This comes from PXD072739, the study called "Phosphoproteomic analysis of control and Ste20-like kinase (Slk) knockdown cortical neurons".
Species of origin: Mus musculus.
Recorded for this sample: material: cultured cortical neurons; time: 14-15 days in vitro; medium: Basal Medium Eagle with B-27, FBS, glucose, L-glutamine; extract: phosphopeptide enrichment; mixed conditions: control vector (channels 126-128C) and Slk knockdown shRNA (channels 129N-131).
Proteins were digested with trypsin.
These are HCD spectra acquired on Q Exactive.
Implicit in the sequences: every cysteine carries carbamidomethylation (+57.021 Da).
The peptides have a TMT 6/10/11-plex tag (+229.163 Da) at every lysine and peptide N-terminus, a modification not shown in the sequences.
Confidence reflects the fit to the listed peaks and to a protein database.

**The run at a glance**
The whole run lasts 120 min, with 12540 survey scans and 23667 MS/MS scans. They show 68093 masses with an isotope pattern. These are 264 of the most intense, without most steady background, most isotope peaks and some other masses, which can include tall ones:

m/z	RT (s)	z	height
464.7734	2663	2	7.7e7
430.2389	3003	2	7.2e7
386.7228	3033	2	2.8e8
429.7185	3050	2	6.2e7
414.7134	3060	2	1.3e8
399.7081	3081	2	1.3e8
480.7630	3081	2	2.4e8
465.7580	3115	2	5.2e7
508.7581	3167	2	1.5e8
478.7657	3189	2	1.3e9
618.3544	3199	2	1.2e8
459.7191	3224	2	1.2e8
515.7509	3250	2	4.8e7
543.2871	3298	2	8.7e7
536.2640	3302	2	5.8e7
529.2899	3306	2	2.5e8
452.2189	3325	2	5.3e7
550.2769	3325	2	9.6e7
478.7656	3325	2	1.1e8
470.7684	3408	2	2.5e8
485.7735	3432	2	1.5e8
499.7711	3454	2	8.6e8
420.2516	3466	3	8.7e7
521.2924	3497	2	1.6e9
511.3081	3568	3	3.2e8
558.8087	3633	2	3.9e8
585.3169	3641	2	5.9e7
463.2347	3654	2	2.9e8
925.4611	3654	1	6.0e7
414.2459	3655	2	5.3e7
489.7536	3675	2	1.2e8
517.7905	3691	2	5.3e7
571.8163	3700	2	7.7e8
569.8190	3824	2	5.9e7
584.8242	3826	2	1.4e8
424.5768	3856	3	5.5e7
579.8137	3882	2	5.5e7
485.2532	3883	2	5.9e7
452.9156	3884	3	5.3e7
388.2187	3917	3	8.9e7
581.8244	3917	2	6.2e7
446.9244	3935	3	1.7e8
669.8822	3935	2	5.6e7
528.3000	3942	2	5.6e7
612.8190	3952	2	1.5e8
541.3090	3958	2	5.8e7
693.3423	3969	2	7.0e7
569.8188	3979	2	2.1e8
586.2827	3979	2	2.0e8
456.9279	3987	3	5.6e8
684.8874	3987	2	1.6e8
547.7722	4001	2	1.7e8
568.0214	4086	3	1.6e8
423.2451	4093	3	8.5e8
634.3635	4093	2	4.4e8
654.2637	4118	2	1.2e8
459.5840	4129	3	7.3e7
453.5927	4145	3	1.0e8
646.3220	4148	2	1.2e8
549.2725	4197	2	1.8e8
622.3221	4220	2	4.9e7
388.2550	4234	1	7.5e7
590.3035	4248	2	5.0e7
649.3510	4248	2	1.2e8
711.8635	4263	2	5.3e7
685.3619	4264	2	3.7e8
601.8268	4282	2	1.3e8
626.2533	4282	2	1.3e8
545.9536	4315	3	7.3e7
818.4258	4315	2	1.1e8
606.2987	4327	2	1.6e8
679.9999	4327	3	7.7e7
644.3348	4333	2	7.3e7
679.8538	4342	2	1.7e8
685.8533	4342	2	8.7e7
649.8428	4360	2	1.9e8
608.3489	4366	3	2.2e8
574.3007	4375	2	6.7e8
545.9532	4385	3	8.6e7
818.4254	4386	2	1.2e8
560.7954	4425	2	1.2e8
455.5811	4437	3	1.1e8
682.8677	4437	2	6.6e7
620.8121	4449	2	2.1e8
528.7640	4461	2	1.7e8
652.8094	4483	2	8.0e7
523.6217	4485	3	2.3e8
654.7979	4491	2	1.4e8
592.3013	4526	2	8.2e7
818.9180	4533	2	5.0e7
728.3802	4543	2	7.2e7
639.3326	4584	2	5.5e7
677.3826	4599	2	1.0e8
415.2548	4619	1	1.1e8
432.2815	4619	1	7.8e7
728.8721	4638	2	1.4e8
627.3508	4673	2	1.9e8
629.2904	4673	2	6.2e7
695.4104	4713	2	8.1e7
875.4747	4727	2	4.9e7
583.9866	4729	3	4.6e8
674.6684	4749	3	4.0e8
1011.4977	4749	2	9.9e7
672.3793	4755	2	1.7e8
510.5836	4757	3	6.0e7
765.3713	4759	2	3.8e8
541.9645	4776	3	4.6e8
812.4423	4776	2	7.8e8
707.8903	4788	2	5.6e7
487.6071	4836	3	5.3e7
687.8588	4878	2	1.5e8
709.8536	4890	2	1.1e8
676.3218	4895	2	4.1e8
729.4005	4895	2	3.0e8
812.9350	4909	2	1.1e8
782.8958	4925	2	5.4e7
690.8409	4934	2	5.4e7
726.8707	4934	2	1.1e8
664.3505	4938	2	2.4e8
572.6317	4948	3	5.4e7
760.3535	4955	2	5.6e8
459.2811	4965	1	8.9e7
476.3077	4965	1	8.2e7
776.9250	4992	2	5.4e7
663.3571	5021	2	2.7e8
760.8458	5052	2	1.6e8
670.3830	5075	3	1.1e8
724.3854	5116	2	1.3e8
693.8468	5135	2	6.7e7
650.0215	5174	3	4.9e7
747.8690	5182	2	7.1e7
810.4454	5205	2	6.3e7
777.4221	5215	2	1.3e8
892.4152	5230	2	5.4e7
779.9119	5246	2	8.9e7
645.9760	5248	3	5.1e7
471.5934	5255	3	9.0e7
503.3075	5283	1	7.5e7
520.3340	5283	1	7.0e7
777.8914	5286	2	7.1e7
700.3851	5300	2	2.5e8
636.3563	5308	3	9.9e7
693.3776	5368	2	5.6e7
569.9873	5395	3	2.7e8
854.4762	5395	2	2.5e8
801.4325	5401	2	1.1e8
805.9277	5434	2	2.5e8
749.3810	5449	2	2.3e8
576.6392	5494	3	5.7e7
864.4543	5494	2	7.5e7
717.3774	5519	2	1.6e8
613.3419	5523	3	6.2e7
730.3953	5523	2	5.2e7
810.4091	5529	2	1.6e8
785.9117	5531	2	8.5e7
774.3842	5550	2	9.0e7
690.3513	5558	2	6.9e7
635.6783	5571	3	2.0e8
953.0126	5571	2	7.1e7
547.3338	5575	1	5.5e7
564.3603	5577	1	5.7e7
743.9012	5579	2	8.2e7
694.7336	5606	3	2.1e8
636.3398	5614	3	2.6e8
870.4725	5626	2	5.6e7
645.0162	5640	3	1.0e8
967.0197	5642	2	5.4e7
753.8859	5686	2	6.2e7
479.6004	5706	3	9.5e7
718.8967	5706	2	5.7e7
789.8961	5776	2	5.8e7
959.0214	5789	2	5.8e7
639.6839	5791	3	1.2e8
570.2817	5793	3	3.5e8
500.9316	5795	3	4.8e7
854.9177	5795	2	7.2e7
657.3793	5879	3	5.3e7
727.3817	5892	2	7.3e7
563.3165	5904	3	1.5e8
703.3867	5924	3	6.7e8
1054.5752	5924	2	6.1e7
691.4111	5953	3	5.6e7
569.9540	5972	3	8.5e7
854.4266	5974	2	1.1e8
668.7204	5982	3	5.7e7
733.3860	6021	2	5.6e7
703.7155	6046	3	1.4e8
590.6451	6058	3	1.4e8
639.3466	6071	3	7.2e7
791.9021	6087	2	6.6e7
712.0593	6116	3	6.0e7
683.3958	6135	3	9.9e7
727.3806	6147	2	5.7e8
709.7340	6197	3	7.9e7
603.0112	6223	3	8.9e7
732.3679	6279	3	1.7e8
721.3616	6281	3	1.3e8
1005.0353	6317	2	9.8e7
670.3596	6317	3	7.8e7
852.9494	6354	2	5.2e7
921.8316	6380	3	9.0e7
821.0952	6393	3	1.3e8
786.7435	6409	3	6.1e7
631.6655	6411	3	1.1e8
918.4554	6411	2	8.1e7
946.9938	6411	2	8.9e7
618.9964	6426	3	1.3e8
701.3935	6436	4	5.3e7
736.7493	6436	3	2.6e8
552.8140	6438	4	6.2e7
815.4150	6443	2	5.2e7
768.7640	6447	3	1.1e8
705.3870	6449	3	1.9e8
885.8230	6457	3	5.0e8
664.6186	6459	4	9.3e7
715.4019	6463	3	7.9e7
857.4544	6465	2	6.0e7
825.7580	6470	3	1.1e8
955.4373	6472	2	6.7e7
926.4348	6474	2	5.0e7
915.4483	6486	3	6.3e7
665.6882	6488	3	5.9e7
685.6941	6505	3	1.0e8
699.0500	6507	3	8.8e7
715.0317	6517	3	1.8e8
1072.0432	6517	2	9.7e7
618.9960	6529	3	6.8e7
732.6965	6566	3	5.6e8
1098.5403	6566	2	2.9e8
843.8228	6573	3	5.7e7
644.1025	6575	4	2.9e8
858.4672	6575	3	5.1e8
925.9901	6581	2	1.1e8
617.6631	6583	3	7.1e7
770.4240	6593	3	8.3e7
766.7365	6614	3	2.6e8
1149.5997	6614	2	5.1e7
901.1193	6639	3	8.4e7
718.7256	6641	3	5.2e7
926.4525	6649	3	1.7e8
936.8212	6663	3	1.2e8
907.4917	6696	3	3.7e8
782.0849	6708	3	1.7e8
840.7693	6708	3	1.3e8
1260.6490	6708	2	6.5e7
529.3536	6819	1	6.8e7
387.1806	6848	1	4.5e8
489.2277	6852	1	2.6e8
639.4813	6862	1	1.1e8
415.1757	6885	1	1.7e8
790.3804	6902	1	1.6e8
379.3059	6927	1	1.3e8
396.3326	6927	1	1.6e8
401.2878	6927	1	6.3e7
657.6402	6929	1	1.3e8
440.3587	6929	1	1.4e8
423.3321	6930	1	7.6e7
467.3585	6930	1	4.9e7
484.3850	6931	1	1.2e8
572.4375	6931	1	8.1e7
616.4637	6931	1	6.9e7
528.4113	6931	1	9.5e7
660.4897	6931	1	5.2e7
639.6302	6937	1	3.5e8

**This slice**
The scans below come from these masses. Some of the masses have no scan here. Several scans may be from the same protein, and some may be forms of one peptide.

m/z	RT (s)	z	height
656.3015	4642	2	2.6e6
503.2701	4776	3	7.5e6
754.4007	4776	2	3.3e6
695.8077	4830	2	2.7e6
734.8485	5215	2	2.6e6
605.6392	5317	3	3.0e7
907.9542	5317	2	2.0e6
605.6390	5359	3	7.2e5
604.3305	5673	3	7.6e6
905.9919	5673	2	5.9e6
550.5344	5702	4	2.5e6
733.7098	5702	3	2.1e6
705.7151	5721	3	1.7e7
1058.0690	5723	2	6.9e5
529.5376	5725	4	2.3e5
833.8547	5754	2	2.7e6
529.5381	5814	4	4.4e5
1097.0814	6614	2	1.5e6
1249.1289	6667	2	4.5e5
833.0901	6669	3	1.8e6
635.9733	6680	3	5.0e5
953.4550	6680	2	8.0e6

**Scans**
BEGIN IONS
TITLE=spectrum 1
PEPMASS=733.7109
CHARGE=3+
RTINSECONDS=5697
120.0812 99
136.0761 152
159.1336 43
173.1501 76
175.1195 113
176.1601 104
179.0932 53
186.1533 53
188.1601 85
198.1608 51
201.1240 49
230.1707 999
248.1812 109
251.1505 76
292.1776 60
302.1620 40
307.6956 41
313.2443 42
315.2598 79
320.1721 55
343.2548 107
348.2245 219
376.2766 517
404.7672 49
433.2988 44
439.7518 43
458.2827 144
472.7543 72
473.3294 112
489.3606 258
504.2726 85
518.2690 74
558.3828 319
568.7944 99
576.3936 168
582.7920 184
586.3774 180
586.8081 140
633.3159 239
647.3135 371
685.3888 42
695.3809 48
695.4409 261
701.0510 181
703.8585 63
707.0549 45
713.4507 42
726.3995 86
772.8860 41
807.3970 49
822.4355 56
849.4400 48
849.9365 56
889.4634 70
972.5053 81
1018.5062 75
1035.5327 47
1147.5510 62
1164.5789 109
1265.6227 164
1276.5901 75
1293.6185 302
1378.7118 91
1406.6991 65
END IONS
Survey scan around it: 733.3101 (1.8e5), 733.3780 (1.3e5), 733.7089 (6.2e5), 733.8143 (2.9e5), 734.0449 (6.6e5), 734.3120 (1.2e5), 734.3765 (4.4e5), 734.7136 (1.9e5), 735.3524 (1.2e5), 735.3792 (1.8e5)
Marked peaks:
ion	m/z
whole tag	230.1707
y1	376.2766
b8^2+	647.3135
y3-H3PO4	558.3828
b8	1293.6185
y4-H3PO4	695.4409
y2	489.3606
y4-H3PO4^2+	348.2245
b7^2+	582.7920
p-H3PO4^3+	701.0510
a8	1265.6227
immonium Y	136.0761
b2	458.2827
b7	1164.5789
b1	343.2548
a9	1378.7118
b4-NH3	726.3995
a1	315.2598
IH internal	251.1505
b8-NH3	1276.5901
b6-NH3	1018.5062
b6^2+	518.2690
b5-NH3	889.4634
b9	1406.6991
b9^2+	703.8585
b7-NH3	1147.5510
y11-H3PO4^2+	822.4355
y3-NH3^2+	320.1721
y5-H3PO4^2+	404.7672
b6	1035.5327
b3^2+	307.6956
Sequences that fit: {"LDREYEEEIHS(ph)LK": 0.85, "LDREEYEEIHS(ph)LK": 0.15}

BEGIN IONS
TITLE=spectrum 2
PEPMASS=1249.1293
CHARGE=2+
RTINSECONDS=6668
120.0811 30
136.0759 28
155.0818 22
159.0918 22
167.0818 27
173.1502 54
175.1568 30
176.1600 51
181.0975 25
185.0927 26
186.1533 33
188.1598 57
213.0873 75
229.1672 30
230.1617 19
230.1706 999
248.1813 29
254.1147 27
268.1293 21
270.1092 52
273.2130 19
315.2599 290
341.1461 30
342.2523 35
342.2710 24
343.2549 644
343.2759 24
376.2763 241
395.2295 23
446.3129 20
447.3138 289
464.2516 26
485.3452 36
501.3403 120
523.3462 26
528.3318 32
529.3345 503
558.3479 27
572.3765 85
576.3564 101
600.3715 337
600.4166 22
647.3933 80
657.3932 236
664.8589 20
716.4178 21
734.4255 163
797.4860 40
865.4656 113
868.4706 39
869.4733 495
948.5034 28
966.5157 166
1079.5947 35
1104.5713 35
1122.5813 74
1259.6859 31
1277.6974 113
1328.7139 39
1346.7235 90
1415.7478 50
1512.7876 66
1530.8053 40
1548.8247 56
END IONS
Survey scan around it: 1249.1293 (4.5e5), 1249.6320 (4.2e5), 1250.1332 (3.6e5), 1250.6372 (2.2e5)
Marked peaks:
ion	m/z
whole tag	230.1706
b1	343.2549
b2	529.3345
b6	869.4733
b3	600.3715
a1	315.2599
y2	447.3138
y1	376.2763
b4	657.3932
y5	734.4255
a2	501.3403
y6	865.4656
y10	1277.6974
y3	576.3564
y11-H3PO4	1346.7235
a3	572.3765
y4	647.3933
PD internal	213.0873
b9-H3PO4	1122.5813
GPD internal	270.1092
y13-H3PO4	1530.8053
y8	1079.5947
y10-H2O	1259.6859
AGPD internal	341.1461
PS-H2O internal	167.0818
y3-H2O	558.3479
PS internal	185.0927
GP internal	155.0818
immonium W	159.0918
y5-H2O	716.4178
Sequences that fit: {"LWAGPDPSS(ph)PTLTMSAEAK": 0.95}

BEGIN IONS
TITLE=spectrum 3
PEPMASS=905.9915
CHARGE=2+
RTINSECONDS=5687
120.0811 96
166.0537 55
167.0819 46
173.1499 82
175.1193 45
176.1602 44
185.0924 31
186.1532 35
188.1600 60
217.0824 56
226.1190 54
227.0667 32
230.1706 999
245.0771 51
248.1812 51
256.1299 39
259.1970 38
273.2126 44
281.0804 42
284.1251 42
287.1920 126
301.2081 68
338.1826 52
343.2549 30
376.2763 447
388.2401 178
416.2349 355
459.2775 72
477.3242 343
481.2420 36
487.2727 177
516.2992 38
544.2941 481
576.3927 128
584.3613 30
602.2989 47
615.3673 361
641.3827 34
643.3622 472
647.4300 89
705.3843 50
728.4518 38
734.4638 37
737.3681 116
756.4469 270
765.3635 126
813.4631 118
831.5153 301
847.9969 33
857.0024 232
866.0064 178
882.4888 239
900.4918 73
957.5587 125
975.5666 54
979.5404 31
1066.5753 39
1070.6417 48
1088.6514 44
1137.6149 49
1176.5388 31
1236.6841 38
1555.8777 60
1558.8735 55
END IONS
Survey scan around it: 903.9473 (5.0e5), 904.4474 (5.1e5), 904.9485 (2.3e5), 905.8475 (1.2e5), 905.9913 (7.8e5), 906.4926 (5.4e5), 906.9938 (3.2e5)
Marked peaks:
ion	m/z
whole tag	230.1706
b4	544.2941
b5	643.3622
y1	376.2763
a5	615.3673
b2	416.2349
y2	477.3242
y6	831.5153
b6	756.4469
b8-H3PO4	882.4888
p-H3PO4^2+	857.0024
a2	388.2401
b3	487.2727
y3	576.3927
b1	287.1920
y8-H3PO4	957.5587
b7	813.4631
y4	647.4300
a3	459.2775
b11-H3PO4	1137.6149
y9-H3PO4	1070.6417
PS-H2O internal	167.0819
PSA internal	256.1299
b10-H3PO4	1066.5753
a4	516.2992
a1	259.1970
a6	728.4518
b12-H3PO4	1236.6841
y5	734.4638
PS internal	185.0924
b9-H3PO4	979.5404
Sequences that fit: {"GEAGVLGS(ph)PSAVTK": 0.99}

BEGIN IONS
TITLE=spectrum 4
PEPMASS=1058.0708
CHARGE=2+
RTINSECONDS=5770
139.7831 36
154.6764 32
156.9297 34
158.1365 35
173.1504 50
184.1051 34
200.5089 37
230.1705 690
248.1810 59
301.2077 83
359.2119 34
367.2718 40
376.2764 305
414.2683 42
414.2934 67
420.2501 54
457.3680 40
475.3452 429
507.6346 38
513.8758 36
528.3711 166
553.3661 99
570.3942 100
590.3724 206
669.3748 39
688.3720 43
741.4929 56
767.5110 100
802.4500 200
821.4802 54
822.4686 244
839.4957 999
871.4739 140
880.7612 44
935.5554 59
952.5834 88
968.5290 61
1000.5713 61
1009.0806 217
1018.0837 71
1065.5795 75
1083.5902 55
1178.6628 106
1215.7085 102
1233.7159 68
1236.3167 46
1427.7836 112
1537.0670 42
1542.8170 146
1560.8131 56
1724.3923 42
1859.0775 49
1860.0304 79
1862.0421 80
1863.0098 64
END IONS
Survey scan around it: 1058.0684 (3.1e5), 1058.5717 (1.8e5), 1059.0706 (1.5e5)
Marked peaks:
ion	m/z
b6	839.4957
whole tag	230.1705
y2	475.3452
y1	376.2764
b6-NH3	822.4686
p-H3PO4^2+	1009.0806
y3	590.3724
y5	802.4500
b13-H3PO4	1542.8170
y6-H3PO4	871.4739
b12-H3PO4	1427.7836
y9-H3PO4	1178.6628
b10-H3PO4	1215.7085
b3	570.3942
b3-NH3	553.3661
b7	952.5834
b1	301.2077
y8-H3PO4	1065.5795
b2	414.2934
y7-H3PO4	968.5290
b7-NH3	935.5554
b6-H2O	821.4802
y4-NH3	688.3720
Sequences that fit: {"ALRPGDLPPS(ph)PDDVK": 0.99}

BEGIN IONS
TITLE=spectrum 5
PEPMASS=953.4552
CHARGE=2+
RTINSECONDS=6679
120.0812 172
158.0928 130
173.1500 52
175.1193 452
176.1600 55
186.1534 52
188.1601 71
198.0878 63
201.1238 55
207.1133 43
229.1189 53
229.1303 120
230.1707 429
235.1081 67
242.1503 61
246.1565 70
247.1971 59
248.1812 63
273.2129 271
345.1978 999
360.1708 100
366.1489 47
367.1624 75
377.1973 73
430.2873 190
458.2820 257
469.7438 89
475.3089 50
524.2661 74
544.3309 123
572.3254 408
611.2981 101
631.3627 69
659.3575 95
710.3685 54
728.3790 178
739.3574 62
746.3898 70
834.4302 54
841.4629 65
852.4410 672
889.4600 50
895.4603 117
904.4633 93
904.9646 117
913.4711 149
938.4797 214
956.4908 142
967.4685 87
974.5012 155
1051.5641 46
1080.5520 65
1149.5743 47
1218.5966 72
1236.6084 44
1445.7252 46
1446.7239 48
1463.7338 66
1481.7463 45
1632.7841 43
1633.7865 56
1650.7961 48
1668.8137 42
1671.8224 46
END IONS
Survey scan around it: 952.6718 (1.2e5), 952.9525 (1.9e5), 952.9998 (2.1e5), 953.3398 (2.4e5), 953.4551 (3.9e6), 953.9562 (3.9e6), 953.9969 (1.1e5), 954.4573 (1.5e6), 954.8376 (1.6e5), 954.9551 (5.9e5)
Marked peaks:
ion	m/z
b1	345.1978
y7	852.4410
y1	175.1193
whole tag	230.1707
b3	572.3254
b2	458.2820
a2	430.2873
b5-H3PO4	728.3790
immonium F	120.0812
b7-H3PO4	956.4908
y1-NH3	158.0928
a3	544.3309
y2-NH3	229.1303
p-H3PO4^2+ 13C	904.9646
y5	611.2981
y3-NH3	360.1708
b4	659.3575
p-H3PO4^2+	904.4633
y8	967.4685
y4	524.2661
y3	377.1973
y2	246.1565
a4	631.3627
SF internal	235.1081
y13-H3PO4	1463.7338
y9	1080.5520
b6-H3PO4	841.4629
y6	739.3574
LQ internal	242.1503
ID-CO internal	201.1238
y7-H2O	834.4302
ID internal	229.1189
y10-H3PO4	1149.5743
SFM internal	366.1489
y11-H3PO4	1236.6084
SF-CO internal	207.1133
Sequences that fit: {"DLNSS(ph)IDLQSFMAR": 0.99}

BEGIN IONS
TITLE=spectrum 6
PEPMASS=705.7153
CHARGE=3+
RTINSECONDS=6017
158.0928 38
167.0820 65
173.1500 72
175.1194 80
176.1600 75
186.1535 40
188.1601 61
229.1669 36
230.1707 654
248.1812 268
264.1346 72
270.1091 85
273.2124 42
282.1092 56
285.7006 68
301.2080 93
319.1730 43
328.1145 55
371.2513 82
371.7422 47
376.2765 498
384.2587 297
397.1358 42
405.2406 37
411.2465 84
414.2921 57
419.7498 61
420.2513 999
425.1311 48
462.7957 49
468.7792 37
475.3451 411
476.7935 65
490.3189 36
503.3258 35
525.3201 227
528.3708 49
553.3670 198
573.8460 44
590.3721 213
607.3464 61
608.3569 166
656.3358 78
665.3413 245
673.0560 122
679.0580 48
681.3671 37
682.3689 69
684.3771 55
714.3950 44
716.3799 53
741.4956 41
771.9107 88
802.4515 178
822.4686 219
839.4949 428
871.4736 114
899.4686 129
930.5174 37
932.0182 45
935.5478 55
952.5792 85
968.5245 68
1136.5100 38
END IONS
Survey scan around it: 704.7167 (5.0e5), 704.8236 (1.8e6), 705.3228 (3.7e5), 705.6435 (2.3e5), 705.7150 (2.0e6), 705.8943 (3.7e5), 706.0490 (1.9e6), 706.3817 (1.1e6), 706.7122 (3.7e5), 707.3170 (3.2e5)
The same neutral mass as scan 4, in a different charge state, but 4 min later. Shared peaks include that scan's b1, b2, b6, b7, y1, y2, y3 and y5.
Marked peaks:
ion	m/z
b6^2+	420.2513
whole tag	230.1707
y1	376.2765
b6	839.4949
y2	475.3451
b8^2+	525.3201
b6-NH3	822.4686
y3	590.3721
b3-NH3	553.3670
y5	802.4515
b10-H3PO4^2+	608.3569
p-H3PO4^3+	673.0560
y6-H3PO4	871.4736
b1	301.2080
b13-H3PO4^2+	771.9107
b7	952.5792
PGD internal	270.1091
b6-H2O^2+	411.2465
b3^2+	285.7006
y7-H3PO4	968.5245
b7^2+	476.7935
b2	414.2921
b7-NH3	935.5478
PDD internal	328.1145
b9^2+	573.8460
b12-H3PO4^2+	714.3950
a1	273.2124
Sequences that fit: {"ALRPGDLPPS(ph)PDDVK": 0.99}

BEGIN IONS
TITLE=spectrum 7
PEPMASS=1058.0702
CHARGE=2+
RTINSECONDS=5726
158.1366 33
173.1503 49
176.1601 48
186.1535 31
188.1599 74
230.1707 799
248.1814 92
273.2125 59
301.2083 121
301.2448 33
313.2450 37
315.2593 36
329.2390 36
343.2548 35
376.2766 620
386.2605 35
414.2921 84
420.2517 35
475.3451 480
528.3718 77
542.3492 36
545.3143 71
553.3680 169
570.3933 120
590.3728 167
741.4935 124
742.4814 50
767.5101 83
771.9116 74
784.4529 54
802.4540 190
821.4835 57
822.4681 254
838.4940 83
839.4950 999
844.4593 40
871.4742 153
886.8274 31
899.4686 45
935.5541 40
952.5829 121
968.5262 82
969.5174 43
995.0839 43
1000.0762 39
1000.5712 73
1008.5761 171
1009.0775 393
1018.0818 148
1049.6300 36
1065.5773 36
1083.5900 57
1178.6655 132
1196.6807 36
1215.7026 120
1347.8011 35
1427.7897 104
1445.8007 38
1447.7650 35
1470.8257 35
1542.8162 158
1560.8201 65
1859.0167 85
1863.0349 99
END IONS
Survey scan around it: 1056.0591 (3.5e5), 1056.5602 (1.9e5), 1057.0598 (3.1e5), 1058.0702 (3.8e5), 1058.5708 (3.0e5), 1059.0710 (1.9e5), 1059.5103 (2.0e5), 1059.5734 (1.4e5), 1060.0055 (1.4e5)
The same precursor as scan 4. The peaks in common include that scan's b2, b3, b6, b7, y1, y2, y3 and y5.
Marked peaks:
ion	m/z
b6	839.4950
whole tag	230.1707
y1	376.2766
y2	475.3451
p-H3PO4^2+	1009.0775
b6-NH3	822.4681
y5	802.4540
b3-NH3	553.3680
y3	590.3728
b13-H3PO4	1542.8162
y6-H3PO4	871.4742
y9-H3PO4	1178.6655
b7	952.5829
b1	301.2083
b3	570.3933
b10-H3PO4	1215.7026
b12-H3PO4	1427.7897
b2	414.2921
y7-H3PO4	968.5262
b13-H3PO4^2+	771.9116
a1	273.2125
b6-H2O	821.4835
b7-NH3	935.5541
b8	1049.6300
y8-H3PO4	1065.5773
y12-H3PO4	1447.7650
Sequences that fit: {"ALRPGDLPPS(ph)PDDVK": 0.99}

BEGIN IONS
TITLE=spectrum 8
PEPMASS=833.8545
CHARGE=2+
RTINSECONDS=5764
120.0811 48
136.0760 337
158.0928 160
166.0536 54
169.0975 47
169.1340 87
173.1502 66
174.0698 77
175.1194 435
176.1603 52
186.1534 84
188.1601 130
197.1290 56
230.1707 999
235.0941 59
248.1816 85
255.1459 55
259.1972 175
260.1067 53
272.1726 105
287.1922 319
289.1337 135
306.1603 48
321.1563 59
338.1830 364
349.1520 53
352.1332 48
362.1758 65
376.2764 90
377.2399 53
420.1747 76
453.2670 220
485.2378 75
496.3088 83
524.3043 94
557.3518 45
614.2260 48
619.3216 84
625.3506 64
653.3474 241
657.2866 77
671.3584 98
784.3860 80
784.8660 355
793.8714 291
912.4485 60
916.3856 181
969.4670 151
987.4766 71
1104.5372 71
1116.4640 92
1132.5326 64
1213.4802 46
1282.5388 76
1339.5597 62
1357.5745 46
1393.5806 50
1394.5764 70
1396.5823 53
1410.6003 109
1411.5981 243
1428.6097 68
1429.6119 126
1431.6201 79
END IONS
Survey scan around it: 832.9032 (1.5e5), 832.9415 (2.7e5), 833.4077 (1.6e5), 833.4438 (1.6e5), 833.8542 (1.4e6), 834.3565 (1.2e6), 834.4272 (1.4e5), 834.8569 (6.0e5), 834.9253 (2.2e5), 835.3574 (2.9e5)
Marked peaks:
ion	m/z
whole tag	230.1707
y1	175.1194
p-H3PO4^2+	784.8660
immonium Y	136.0760
b1	287.1922
b5-H3PO4	653.3474
b3-H3PO4	453.2670
y7	916.3856
a1	259.1972
y1-NH3	158.0928
b8-H3PO4	969.4670
y2-NH3	289.1337
b4-H3PO4	524.3043
y9	1116.4640
b6-H3PO4	784.3860
y5	657.2866
y3-NH3	420.1747
y11-H3PO4	1282.5388
b9-H3PO4	1132.5326
b7-H3PO4	912.4485
MQ internal	260.1067
QGY internal	349.1520
GYM internal	352.1332
y2	306.1603
b9-NH3	1213.4802
Sequences that fit: {"GPS(ph)AEMQGYMMR": 0.99}

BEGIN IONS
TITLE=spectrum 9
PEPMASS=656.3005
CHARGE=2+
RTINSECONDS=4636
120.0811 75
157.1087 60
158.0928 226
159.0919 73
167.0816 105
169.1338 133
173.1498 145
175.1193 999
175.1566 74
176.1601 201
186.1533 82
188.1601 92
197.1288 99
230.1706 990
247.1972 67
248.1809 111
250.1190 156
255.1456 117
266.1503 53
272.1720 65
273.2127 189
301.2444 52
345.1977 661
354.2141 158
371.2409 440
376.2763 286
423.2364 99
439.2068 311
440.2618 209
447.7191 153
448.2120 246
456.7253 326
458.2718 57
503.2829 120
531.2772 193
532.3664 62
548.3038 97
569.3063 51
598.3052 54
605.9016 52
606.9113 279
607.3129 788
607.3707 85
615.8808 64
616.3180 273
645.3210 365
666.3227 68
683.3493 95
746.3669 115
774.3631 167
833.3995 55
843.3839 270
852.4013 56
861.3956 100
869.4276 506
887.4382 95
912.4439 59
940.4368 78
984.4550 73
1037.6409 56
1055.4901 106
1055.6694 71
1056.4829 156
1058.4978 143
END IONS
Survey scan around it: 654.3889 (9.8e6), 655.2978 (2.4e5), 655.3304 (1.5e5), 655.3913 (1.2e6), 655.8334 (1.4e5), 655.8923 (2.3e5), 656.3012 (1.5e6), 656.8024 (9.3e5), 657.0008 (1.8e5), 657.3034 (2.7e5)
Marked peaks:
ion	m/z
y1	175.1193
whole tag	230.1706
p-H3PO4^2+	607.3129
b1	345.1977
y7-H3PO4	869.4276
y3	371.2409
b3	645.3210
b5-H3PO4	843.3839
y1-NH3	158.0928
y4-H3PO4	440.2618
b2	531.2772
b4	774.3631
y3-NH3	354.2141
PV-CO internal	169.1338
a2	503.2829
a4	746.3669
PV internal	197.1288
y6-H3PO4	683.3493
b6-H3PO4	940.4368
immonium W	159.0919
y1-H2O	157.1087
y5-H3PO4	569.3063
Sequences that fit: {"DWNES(ph)PVR": 0.99}

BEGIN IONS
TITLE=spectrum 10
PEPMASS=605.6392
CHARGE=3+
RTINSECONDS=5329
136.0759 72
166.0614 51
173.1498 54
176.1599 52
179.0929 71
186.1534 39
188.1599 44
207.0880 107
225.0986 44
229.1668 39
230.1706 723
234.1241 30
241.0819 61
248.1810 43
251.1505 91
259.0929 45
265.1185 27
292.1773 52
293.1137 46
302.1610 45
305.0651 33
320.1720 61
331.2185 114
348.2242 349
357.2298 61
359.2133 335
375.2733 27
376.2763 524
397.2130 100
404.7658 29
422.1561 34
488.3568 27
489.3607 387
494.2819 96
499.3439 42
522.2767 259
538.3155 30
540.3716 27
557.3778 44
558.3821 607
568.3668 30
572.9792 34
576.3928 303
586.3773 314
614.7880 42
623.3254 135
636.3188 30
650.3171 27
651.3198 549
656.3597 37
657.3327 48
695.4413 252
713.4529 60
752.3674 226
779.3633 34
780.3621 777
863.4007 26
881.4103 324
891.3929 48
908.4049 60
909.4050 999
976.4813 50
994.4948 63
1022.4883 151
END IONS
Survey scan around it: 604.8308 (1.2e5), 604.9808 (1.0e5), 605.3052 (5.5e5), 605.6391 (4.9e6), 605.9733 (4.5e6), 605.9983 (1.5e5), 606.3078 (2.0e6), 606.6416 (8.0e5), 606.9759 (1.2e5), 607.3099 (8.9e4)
Relative to scan 1, this peptide measures about 384.22 Da lighter. The peaks in common include that scan's y1 and y2. Moved by the same mass: scan 1's b6 to 651.3198 (b3 here), b7 to 780.3621 (b4 here), b8 to 909.4050 (b5 here), b9 to 1022.4883 (b6 here).
Marked peaks:
ion	m/z
b5	909.4050
b4	780.3621
whole tag	230.1706
y3-H3PO4	558.3821
b3	651.3198
y1	376.2763
y2	489.3607
y4-H3PO4^2+	348.2242
b1	359.2133
a5	881.4103
b2	522.2767
y4-H3PO4	695.4413
a4	752.3674
b6	1022.4883
a3	623.3254
a1	331.2185
y4^2+	397.2130
a2	494.2819
IH internal	251.1505
immonium Y	136.0759
a6	994.4948
y3-NH3^2+	320.1720
EE-H2O internal	241.0819
b5-H2O	891.3929
YE internal	293.1137
EE internal	259.0929
b8-H3PO4^2+	614.7880
y3	656.3597
YEE internal	422.1561
p-H3PO4^3+	572.9792
HS(ph) internal	305.0651
y5-H3PO4^2+	404.7658
YE-CO internal	265.1185
Sequences that fit: {"EYEEEIHS(ph)LK": 0.99}

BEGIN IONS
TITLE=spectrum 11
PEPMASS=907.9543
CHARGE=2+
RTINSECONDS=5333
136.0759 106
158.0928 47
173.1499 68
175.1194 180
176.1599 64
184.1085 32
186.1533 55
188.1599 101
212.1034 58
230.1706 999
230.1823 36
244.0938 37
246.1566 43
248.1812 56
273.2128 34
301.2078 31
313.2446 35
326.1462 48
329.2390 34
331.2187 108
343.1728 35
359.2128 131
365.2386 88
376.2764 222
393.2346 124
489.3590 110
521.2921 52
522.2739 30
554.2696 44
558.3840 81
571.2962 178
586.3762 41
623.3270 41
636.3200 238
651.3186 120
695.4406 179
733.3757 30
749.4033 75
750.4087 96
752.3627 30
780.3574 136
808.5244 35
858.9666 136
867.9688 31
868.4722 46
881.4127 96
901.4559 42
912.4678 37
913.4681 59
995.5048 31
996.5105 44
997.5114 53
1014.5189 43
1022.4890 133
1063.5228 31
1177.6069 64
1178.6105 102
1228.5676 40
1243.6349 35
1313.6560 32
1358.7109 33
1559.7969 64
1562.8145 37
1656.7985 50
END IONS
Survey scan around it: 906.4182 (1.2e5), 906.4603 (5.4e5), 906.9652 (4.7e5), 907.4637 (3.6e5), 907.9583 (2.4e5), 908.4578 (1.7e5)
Same neutral mass as scan 10, in a different charge state and at about the same time. The peaks in common include scan 10's b1, b2, b3, b4, b6, y1 and y2.
Marked peaks:
ion	m/z
whole tag	230.1706
y1	376.2764
y4-H3PO4	695.4406
b4	780.3574
p-H3PO4^2+	858.9666
b6	1022.4890
b1	359.2128
b3	651.3186
y2	489.3590
a1	331.2187
immonium Y	136.0759
y3-H3PO4	558.3840
a3	623.3270
b8-H3PO4	1228.5676
y5-H3PO4	808.5244
y9-H3PO4	1358.7109
b2	522.2739
a4	752.3627
Sequences that fit: {"EYEEEIHS(ph)LK": 0.99}

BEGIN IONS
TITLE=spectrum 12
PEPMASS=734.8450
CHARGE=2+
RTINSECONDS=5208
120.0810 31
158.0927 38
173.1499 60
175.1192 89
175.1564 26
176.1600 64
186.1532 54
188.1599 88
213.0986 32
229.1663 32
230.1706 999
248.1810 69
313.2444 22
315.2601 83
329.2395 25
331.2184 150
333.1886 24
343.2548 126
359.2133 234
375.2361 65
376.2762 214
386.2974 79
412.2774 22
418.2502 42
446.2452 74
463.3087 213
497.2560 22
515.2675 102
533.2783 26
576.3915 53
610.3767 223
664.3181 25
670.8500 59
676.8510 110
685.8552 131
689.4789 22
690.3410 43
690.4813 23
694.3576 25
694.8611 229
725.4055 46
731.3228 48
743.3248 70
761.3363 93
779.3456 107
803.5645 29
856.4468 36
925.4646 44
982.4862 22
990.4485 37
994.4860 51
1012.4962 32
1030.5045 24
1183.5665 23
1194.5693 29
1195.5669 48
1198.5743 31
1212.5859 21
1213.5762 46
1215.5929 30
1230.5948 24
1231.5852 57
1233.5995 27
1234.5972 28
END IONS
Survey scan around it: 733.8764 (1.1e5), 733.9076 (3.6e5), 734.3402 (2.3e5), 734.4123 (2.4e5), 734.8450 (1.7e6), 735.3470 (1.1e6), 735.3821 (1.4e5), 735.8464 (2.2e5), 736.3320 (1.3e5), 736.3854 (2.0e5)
Marked peaks:
ion	m/z
whole tag	230.1706
b1	359.2133
y3	610.3767
y1	376.2762
y2	463.3087
a1	331.2184
p-H3PO4^2+	685.8552
b3-H3PO4	515.2675
b5-H3PO4	761.3363
b2	446.2452
y4	725.4055
y6-H3PO4	925.4646
a2	418.2502
y5	856.4468
y7-H3PO4	1012.4962
immonium F	120.0810
Sequences that fit: {"ESS(ph)MDFSK": 0.98}

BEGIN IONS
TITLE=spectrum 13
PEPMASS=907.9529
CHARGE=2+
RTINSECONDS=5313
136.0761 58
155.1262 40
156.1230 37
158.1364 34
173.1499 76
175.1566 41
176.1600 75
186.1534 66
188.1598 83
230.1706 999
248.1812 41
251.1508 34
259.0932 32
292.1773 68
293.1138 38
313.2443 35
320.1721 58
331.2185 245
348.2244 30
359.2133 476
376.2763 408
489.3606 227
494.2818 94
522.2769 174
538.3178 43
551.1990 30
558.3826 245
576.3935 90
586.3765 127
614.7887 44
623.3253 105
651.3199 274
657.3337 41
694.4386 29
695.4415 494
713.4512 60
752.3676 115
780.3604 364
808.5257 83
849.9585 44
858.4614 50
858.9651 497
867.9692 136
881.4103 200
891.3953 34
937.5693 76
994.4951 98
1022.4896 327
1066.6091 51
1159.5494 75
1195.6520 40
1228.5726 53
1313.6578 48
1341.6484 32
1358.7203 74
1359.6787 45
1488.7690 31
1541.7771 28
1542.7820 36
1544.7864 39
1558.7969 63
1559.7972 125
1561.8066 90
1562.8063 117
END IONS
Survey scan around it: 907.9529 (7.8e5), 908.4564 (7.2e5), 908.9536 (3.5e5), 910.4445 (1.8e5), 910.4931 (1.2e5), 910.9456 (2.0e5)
Same precursor as scan 11 and at about the same time. Shared peaks include that scan's b1, b2, b3, b4, b6, y1 and y2.
Marked peaks:
ion	m/z
whole tag	230.1706
p-H3PO4^2+	858.9651
y4-H3PO4	695.4415
b1	359.2133
y1	376.2763
b4	780.3604
b6	1022.4896
b3	651.3199
y3-H3PO4	558.3826
a1	331.2185
y2	489.3606
b2	522.2769
a4	752.3676
a3	623.3253
a6	994.4951
a2	494.2818
y5-H3PO4	808.5257
y6-H3PO4	937.5693
b7	1159.5494
y9-H3PO4	1358.7203
immonium Y	136.0761
b8-H3PO4	1228.5726
y7-H3PO4	1066.6091
b8-H3PO4^2+	614.7887
y8-H3PO4	1195.6520
YE internal	293.1138
b5-H2O	891.3953
IH internal	251.1508
EE internal	259.0932
b9-H3PO4	1341.6484
YEEE internal	551.1990
Sequences that fit: {"EYEEEIHS(ph)LK": 0.99}

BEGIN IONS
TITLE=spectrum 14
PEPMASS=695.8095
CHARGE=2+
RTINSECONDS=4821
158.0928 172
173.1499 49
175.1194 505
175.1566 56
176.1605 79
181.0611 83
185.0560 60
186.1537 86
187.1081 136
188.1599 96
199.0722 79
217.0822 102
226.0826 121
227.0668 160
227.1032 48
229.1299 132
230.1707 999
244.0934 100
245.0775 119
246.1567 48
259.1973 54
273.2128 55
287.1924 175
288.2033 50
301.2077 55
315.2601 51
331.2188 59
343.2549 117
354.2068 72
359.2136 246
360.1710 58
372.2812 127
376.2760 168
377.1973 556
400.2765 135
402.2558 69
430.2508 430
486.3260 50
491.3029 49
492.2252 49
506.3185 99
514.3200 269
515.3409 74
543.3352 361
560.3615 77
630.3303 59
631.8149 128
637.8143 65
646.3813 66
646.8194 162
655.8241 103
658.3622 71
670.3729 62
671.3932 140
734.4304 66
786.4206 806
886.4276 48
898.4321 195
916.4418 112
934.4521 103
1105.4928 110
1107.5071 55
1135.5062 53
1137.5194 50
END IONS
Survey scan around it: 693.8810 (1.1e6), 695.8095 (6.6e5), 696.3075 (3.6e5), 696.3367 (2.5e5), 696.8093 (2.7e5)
Marked peaks:
ion	m/z
whole tag	230.1707
y3	377.1973
y1	175.1194
b3	514.3200
b1	287.1924
y1-NH3	158.0928
p-H3PO4^2+	646.8194
b2	400.2765
y2-NH3	229.1299
a2	372.2812
b7-H3PO4	916.4418
b5-H3PO4	670.3729
y3-NH3	360.1710
a1	259.1973
a3	486.3260
y4	492.2252
y2	246.1567
Sequences that fit: {"GLNS(ph)SMDMAR": 0.50, "GLNSS(ph)MDMAR": 0.45}

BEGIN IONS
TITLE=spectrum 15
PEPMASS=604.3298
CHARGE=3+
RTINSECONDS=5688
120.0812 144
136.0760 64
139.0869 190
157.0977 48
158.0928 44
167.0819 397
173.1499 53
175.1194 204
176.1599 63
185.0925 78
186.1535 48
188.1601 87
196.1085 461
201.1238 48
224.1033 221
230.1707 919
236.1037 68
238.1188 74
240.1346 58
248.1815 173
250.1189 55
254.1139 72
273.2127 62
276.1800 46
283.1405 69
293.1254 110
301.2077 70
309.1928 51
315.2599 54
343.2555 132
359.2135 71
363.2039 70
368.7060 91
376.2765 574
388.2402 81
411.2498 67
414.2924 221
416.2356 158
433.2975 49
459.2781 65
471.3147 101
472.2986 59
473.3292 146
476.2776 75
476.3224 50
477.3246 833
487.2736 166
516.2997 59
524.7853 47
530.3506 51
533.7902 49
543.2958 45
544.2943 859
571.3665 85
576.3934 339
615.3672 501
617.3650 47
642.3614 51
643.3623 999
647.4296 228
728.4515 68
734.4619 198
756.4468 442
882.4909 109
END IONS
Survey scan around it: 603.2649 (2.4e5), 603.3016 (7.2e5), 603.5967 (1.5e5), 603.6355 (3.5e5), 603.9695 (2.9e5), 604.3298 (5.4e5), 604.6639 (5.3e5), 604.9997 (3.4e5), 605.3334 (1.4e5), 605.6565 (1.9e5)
Same neutral mass as scan 3, at another charge and at about the same time. Recurring here: scan 3's b4, b5, b6, y1, y2, y3, y4 and y5.
Marked peaks:
ion	m/z
b5	643.3623
whole tag	230.1707
b4	544.2943
y2	477.3246
y1	376.2765
a5	615.3672
b6	756.4468
PS-H2O internal	167.0819
y3	576.3934
y4	647.4296
y5	734.4619
b3	487.2736
b2	416.2356
b8-H3PO4	882.4909
a2	388.2402
PS internal	185.0925
a6	728.4515
a3	459.2781
a4	516.2997
VT internal	201.1238
GV internal	157.0977
Sequences that fit: {"GEAGVLGS(ph)PSAVTK": 0.99}

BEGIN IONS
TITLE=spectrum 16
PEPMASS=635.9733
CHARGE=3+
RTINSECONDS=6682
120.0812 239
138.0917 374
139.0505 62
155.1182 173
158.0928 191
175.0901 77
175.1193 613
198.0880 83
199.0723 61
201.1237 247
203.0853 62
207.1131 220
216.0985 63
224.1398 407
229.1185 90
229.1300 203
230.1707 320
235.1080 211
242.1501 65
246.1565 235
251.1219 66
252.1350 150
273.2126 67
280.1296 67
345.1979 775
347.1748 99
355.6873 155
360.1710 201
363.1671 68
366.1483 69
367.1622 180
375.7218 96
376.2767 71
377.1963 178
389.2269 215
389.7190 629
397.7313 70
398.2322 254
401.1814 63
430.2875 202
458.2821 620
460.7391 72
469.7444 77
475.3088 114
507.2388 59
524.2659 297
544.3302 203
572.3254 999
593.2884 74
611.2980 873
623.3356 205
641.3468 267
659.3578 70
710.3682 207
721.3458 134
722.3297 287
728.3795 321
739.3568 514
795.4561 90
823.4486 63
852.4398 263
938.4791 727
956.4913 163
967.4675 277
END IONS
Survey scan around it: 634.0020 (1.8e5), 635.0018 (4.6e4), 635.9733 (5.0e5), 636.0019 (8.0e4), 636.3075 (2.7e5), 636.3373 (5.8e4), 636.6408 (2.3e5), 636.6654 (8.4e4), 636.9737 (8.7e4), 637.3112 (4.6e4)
Same neutral mass as scan 5, in a different charge state and at about the same time. The peaks in common include scan 5's y1, y2, y3, y4, y5, y6, y7 and y8.
Marked peaks:
ion	m/z
b3	572.3254
y5	611.2980
b1	345.1979
b2	458.2821
y1	175.1193
y6	739.3568
b5-H3PO4	728.3795
whole tag	230.1707
y4	524.2659
y6-NH3	722.3297
y8	967.4675
b4-H2O	641.3468
y7	852.4398
ID-CO internal	201.1237
immonium F	120.0812
y2	246.1565
SF-CO internal	207.1131
SF internal	235.1080
a3	544.3302
y2-NH3	229.1300
a2	430.2875
y3-NH3	360.1710
y1-NH3	158.0928
y3	377.1963
b7-H3PO4	956.4913
y6-H2O	721.3458
ID internal	229.1185
QS-H2O internal	198.0880
MA-CO internal	175.0901
y5-H2O	593.2884
b4	659.3578
SFM internal	366.1483
QSF internal	363.1671
LQ internal	242.1501
QS internal	216.0985
MA internal	203.0853
y4-NH3	507.2388
Sequences that fit: {"DLNSS(ph)IDLQSFMAR": 0.90, "DLNS(ph)SIDLQSFMAR": 0.05}

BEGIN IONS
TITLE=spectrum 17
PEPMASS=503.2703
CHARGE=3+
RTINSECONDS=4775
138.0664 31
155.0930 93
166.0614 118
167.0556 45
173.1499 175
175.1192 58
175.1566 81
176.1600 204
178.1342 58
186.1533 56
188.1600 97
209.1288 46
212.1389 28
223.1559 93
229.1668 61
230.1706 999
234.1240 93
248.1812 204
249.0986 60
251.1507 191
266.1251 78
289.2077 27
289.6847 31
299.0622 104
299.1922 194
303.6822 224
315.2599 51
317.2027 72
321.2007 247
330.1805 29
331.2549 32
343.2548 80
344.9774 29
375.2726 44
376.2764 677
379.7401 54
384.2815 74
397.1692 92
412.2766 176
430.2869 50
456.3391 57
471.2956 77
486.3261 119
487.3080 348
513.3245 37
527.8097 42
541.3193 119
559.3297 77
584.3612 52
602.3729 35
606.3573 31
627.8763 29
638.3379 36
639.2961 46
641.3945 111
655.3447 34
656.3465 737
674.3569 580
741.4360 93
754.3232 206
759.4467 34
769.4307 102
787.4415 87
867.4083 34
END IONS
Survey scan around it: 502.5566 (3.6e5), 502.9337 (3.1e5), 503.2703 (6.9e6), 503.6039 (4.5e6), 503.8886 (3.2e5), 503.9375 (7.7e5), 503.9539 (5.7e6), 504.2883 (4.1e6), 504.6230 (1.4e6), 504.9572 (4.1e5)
Marked peaks:
ion	m/z
whole tag	230.1706
b4-H3PO4	656.3465
y1	376.2764
y2-NH3	487.3080
y3^2+	321.2007
b4	754.3232
b2-H3PO4	412.2766
b3-H3PO4	541.3193
y2-H2O	486.3261
y3	641.3945
b5-H3PO4	769.4307
b1	397.1692
b3	639.2961
b5	867.4083
Sequences that fit: {"S(ph)LEDLHQK": 0.99}

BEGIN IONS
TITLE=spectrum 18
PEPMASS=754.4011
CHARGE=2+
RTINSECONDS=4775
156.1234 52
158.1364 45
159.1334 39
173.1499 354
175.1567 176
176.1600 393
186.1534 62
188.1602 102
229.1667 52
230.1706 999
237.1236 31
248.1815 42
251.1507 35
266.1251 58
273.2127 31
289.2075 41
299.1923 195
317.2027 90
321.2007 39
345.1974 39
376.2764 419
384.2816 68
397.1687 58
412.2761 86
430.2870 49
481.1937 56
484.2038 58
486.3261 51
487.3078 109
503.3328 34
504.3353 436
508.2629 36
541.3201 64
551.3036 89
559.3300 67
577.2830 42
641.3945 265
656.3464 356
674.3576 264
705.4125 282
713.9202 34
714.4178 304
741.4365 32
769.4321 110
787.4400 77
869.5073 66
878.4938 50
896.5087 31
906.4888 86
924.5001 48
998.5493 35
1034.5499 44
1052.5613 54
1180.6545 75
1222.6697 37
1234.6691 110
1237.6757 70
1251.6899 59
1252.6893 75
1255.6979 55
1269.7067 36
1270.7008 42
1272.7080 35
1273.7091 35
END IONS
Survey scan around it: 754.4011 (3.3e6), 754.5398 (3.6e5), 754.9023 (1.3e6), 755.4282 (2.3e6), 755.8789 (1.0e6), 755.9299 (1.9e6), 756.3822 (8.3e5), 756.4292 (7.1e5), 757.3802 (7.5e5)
The same neutral mass as scan 17, at another charge and at about the same time. The peaks in common include scan 17's b1, y1 and y3.
Marked peaks:
ion	m/z
whole tag	230.1706
y2	504.3353
y1	376.2764
b4-H3PO4	656.3464
p-H3PO4^2+	705.4125
y3	641.3945
b5-H3PO4	769.4321
y2-NH3	487.3078
b2-H3PO4	412.2761
b6-H3PO4	906.4888
y5	869.5073
b3-H3PO4	541.3201
b1	397.1687
y2-H2O	486.3261
b7-H3PO4	1034.5499
y6	998.5493
Sequences that fit: {"S(ph)LEDLHQK": 0.99}

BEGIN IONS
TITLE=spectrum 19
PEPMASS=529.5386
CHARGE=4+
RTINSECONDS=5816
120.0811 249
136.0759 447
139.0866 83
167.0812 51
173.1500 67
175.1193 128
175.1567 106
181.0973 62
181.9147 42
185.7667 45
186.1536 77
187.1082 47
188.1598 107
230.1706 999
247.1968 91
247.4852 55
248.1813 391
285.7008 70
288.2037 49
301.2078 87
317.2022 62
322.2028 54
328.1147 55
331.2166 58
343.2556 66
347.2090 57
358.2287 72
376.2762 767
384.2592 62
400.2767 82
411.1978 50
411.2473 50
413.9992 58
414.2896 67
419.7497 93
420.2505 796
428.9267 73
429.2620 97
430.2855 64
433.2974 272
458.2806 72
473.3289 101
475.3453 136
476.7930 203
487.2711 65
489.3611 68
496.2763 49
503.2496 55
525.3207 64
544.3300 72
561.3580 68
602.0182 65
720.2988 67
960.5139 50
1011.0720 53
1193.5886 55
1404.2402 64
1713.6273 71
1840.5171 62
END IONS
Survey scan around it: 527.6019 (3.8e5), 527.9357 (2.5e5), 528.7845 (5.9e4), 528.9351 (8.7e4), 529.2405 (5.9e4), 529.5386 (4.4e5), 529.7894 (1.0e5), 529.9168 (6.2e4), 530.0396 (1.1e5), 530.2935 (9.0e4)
The same neutral mass as scan 7, at another charge. Recurring here: scan 7's b1, b2, y1 and y2.
Marked peaks:
ion	m/z
whole tag	230.1706
b6^2+	420.2505
y1	376.2762
b7^2+	476.7930
y2	475.3453
b1	301.2078
b3^2+	285.7008
b2	414.2896
b8^2+	525.3207
PDD internal	328.1147
b6-H2O^2+	411.2473
Sequences that fit: {"ALRPGDLPPS(ph)PDDVK": 0.99}

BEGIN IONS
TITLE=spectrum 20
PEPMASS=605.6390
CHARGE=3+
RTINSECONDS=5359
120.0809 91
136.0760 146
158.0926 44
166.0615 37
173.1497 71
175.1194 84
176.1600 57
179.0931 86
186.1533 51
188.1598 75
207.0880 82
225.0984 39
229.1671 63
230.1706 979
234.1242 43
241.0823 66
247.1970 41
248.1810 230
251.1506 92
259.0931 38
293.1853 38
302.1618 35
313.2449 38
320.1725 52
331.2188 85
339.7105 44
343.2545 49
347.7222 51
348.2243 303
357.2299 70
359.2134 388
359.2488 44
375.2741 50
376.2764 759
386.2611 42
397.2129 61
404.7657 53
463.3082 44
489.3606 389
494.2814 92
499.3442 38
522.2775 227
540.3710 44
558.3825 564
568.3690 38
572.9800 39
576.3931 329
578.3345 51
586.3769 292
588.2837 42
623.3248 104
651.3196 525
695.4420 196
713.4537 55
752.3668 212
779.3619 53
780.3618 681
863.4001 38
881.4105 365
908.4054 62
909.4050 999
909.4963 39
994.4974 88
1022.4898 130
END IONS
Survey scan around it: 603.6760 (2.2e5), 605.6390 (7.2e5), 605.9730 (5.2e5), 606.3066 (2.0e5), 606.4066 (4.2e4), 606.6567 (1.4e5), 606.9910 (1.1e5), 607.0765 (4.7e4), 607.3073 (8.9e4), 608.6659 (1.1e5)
The same precursor as scan 10 and at about the same time. The peaks in common include scan 10's b2, b3, b4, b5, b6, y1, y2 and y4^2+.
Marked peaks:
ion	m/z
b5	909.4050
whole tag	230.1706
y1	376.2764
b4	780.3618
y3-H3PO4	558.3825
b3	651.3196
y2	489.3606
b1	359.2134
a5	881.4105
y4-H3PO4^2+	348.2243
b2	522.2775
a4	752.3668
y4-H3PO4	695.4420
immonium Y	136.0760
b6	1022.4898
a3	623.3248
IH internal	251.1506
a2	494.2814
a6	994.4974
a1	331.2188
EE-H2O internal	241.0823
y4^2+	397.2129
y5-H3PO4^2+	404.7657
y3-NH3^2+	320.1725
y1-NH3	359.2488
p-H3PO4^3+	572.9800
EE internal	259.0931
Sequences that fit: {"EYEEEIHS(ph)LK": 0.99}

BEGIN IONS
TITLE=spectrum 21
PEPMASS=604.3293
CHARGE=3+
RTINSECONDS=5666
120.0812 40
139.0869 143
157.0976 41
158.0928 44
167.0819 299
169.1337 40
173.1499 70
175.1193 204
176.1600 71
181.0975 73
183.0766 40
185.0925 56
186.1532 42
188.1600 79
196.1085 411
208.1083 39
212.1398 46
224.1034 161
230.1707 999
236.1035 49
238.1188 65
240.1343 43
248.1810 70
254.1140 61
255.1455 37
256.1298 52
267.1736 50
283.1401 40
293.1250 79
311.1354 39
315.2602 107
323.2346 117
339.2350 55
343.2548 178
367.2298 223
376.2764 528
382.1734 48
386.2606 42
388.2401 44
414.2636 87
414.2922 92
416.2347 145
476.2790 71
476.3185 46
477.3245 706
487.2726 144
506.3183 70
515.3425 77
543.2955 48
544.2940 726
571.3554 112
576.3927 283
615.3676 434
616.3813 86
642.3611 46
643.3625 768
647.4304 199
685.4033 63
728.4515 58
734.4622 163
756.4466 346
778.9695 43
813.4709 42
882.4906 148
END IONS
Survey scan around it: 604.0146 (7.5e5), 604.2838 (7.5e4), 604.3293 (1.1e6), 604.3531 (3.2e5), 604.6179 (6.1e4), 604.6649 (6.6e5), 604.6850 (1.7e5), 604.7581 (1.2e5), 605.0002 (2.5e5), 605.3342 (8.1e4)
The same precursor as scan 15 and at about the same time. The peaks in common include scan 15's b4, b5, b6, y1, y2, y3, y4 and y5.
Marked peaks:
ion	m/z
whole tag	230.1707
b5	643.3625
b4	544.2940
y2	477.3245
y1	376.2764
a5	615.3676
b6	756.4466
PS-H2O internal	167.0819
y3	576.3927
y4	647.4304
y5	734.4622
b8-H3PO4	882.4906
b2	416.2347
b3	487.2726
PSA-H2O internal	238.1188
a6	728.4515
PS internal	185.0925
PSA internal	256.1298
a2	388.2401
b7	813.4709
GV internal	157.0976
Sequences that fit: {"GEAGVLGS(ph)PSAVTK": 0.99}

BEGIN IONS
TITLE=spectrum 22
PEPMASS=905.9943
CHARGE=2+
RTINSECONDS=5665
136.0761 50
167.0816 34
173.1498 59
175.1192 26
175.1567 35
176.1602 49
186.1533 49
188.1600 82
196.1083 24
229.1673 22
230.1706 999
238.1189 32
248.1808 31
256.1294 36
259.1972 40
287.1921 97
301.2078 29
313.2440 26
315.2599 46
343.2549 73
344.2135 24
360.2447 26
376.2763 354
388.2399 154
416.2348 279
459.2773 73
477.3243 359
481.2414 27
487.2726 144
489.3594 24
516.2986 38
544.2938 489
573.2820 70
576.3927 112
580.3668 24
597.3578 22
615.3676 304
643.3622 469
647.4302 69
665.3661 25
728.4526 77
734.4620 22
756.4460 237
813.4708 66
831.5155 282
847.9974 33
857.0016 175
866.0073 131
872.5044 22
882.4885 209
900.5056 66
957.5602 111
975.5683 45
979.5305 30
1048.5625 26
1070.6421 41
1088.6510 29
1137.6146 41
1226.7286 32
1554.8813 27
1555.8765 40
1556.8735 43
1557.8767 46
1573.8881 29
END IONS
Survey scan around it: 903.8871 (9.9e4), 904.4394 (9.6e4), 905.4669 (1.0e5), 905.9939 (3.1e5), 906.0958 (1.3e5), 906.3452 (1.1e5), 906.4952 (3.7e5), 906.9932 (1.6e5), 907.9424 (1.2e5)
The same precursor as scan 3 and at about the same time. The peaks in common include scan 3's b6, b7, y1, y2, y3, y4, y5 and y6.
Marked peaks:
ion	m/z
whole tag	230.1706
b4	544.2938
b5	643.3622
y2	477.3243
y1	376.2763
a5	615.3676
y6	831.5155
b2	416.2348
b6	756.4460
b8-H3PO4	882.4885
p-H3PO4^2+	857.0016
a2	388.2399
b3	487.2726
y3	576.3927
y8-H3PO4	957.5602
b1	287.1921
a6	728.4526
a3	459.2773
y4	647.4302
b7	813.4708
y9-H3PO4	1070.6421
b11-H3PO4	1137.6146
a1	259.1972
a4	516.2986
PSA internal	256.1294
y11-H3PO4	1226.7286
PSA-H2O internal	238.1189
y5	734.4620
Sequences that fit: {"GEAGVLGS(ph)PSAVTK": 0.99}

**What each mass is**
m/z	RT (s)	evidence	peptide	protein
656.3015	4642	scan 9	DWNES(ph)PVR	Myo9a
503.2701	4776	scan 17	S(ph)LEDLHQK	Myo9a
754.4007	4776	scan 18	S(ph)LEDLHQK	Myo9a
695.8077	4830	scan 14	GLNS(ph)SMDMAR (site uncertain)	Syngap1
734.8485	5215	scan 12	ESS(ph)MDFSK	Myo9a
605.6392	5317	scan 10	EYEEEIHS(ph)LK	Syngap1
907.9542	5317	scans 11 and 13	EYEEEIHS(ph)LK	Syngap1
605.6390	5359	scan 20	EYEEEIHS(ph)LK	Syngap1
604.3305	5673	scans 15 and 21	GEAGVLGS(ph)PSAVTK	Myo9a
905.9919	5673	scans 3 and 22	GEAGVLGS(ph)PSAVTK	Myo9a
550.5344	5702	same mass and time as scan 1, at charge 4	LDREYEEEIHS(ph)LK	a variant or close relative of Syngap1
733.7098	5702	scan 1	LDREYEEEIHS(ph)LK	a variant or close relative of Syngap1
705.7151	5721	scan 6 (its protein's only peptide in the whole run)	ALRPGDLPPS(ph)PDDVK	Trim3 (rests on one peptide)
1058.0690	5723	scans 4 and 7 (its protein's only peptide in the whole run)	ALRPGDLPPS(ph)PDDVK	Trim3 (rests on one peptide)
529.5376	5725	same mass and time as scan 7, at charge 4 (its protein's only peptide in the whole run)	ALRPGDLPPS(ph)PDDVK	Trim3 (rests on one peptide)
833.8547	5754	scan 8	GPS(ph)AEMQGYMMR	Syngap1
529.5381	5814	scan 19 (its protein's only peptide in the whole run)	ALRPGDLPPS(ph)PDDVK	Trim3 (rests on one peptide)
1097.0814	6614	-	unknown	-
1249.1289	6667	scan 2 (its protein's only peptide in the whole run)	LWAGPDPSS(ph)PTLTMSAEAK	Znf462 (rests on one peptide)
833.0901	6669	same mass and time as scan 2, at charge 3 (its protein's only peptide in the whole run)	LWAGPDPSS(ph)PTLTMSAEAK	Znf462 (rests on one peptide)
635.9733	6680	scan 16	DLNSS(ph)IDLQSFMAR (site uncertain)	Syngap1
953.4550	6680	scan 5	DLNSS(ph)IDLQSFMAR	Syngap1

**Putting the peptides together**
- Scans 1, 5, 8, 10, 11, 13, 14, 16 and 20: 5 peptides of Ras/Rap GTPase-activating protein SynGAP (Syngap1, F6SEU4) or of its close relatives.
- Scans 3, 9, 12, 15, 17, 18, 21 and 22: 4 peptides of Unconventional myosin-IXa (Myo9a, Q8C170). These scans cover residues 1222-1229, 1259-1266, 1576-1589 and 1946-1953 of its 2542 residues.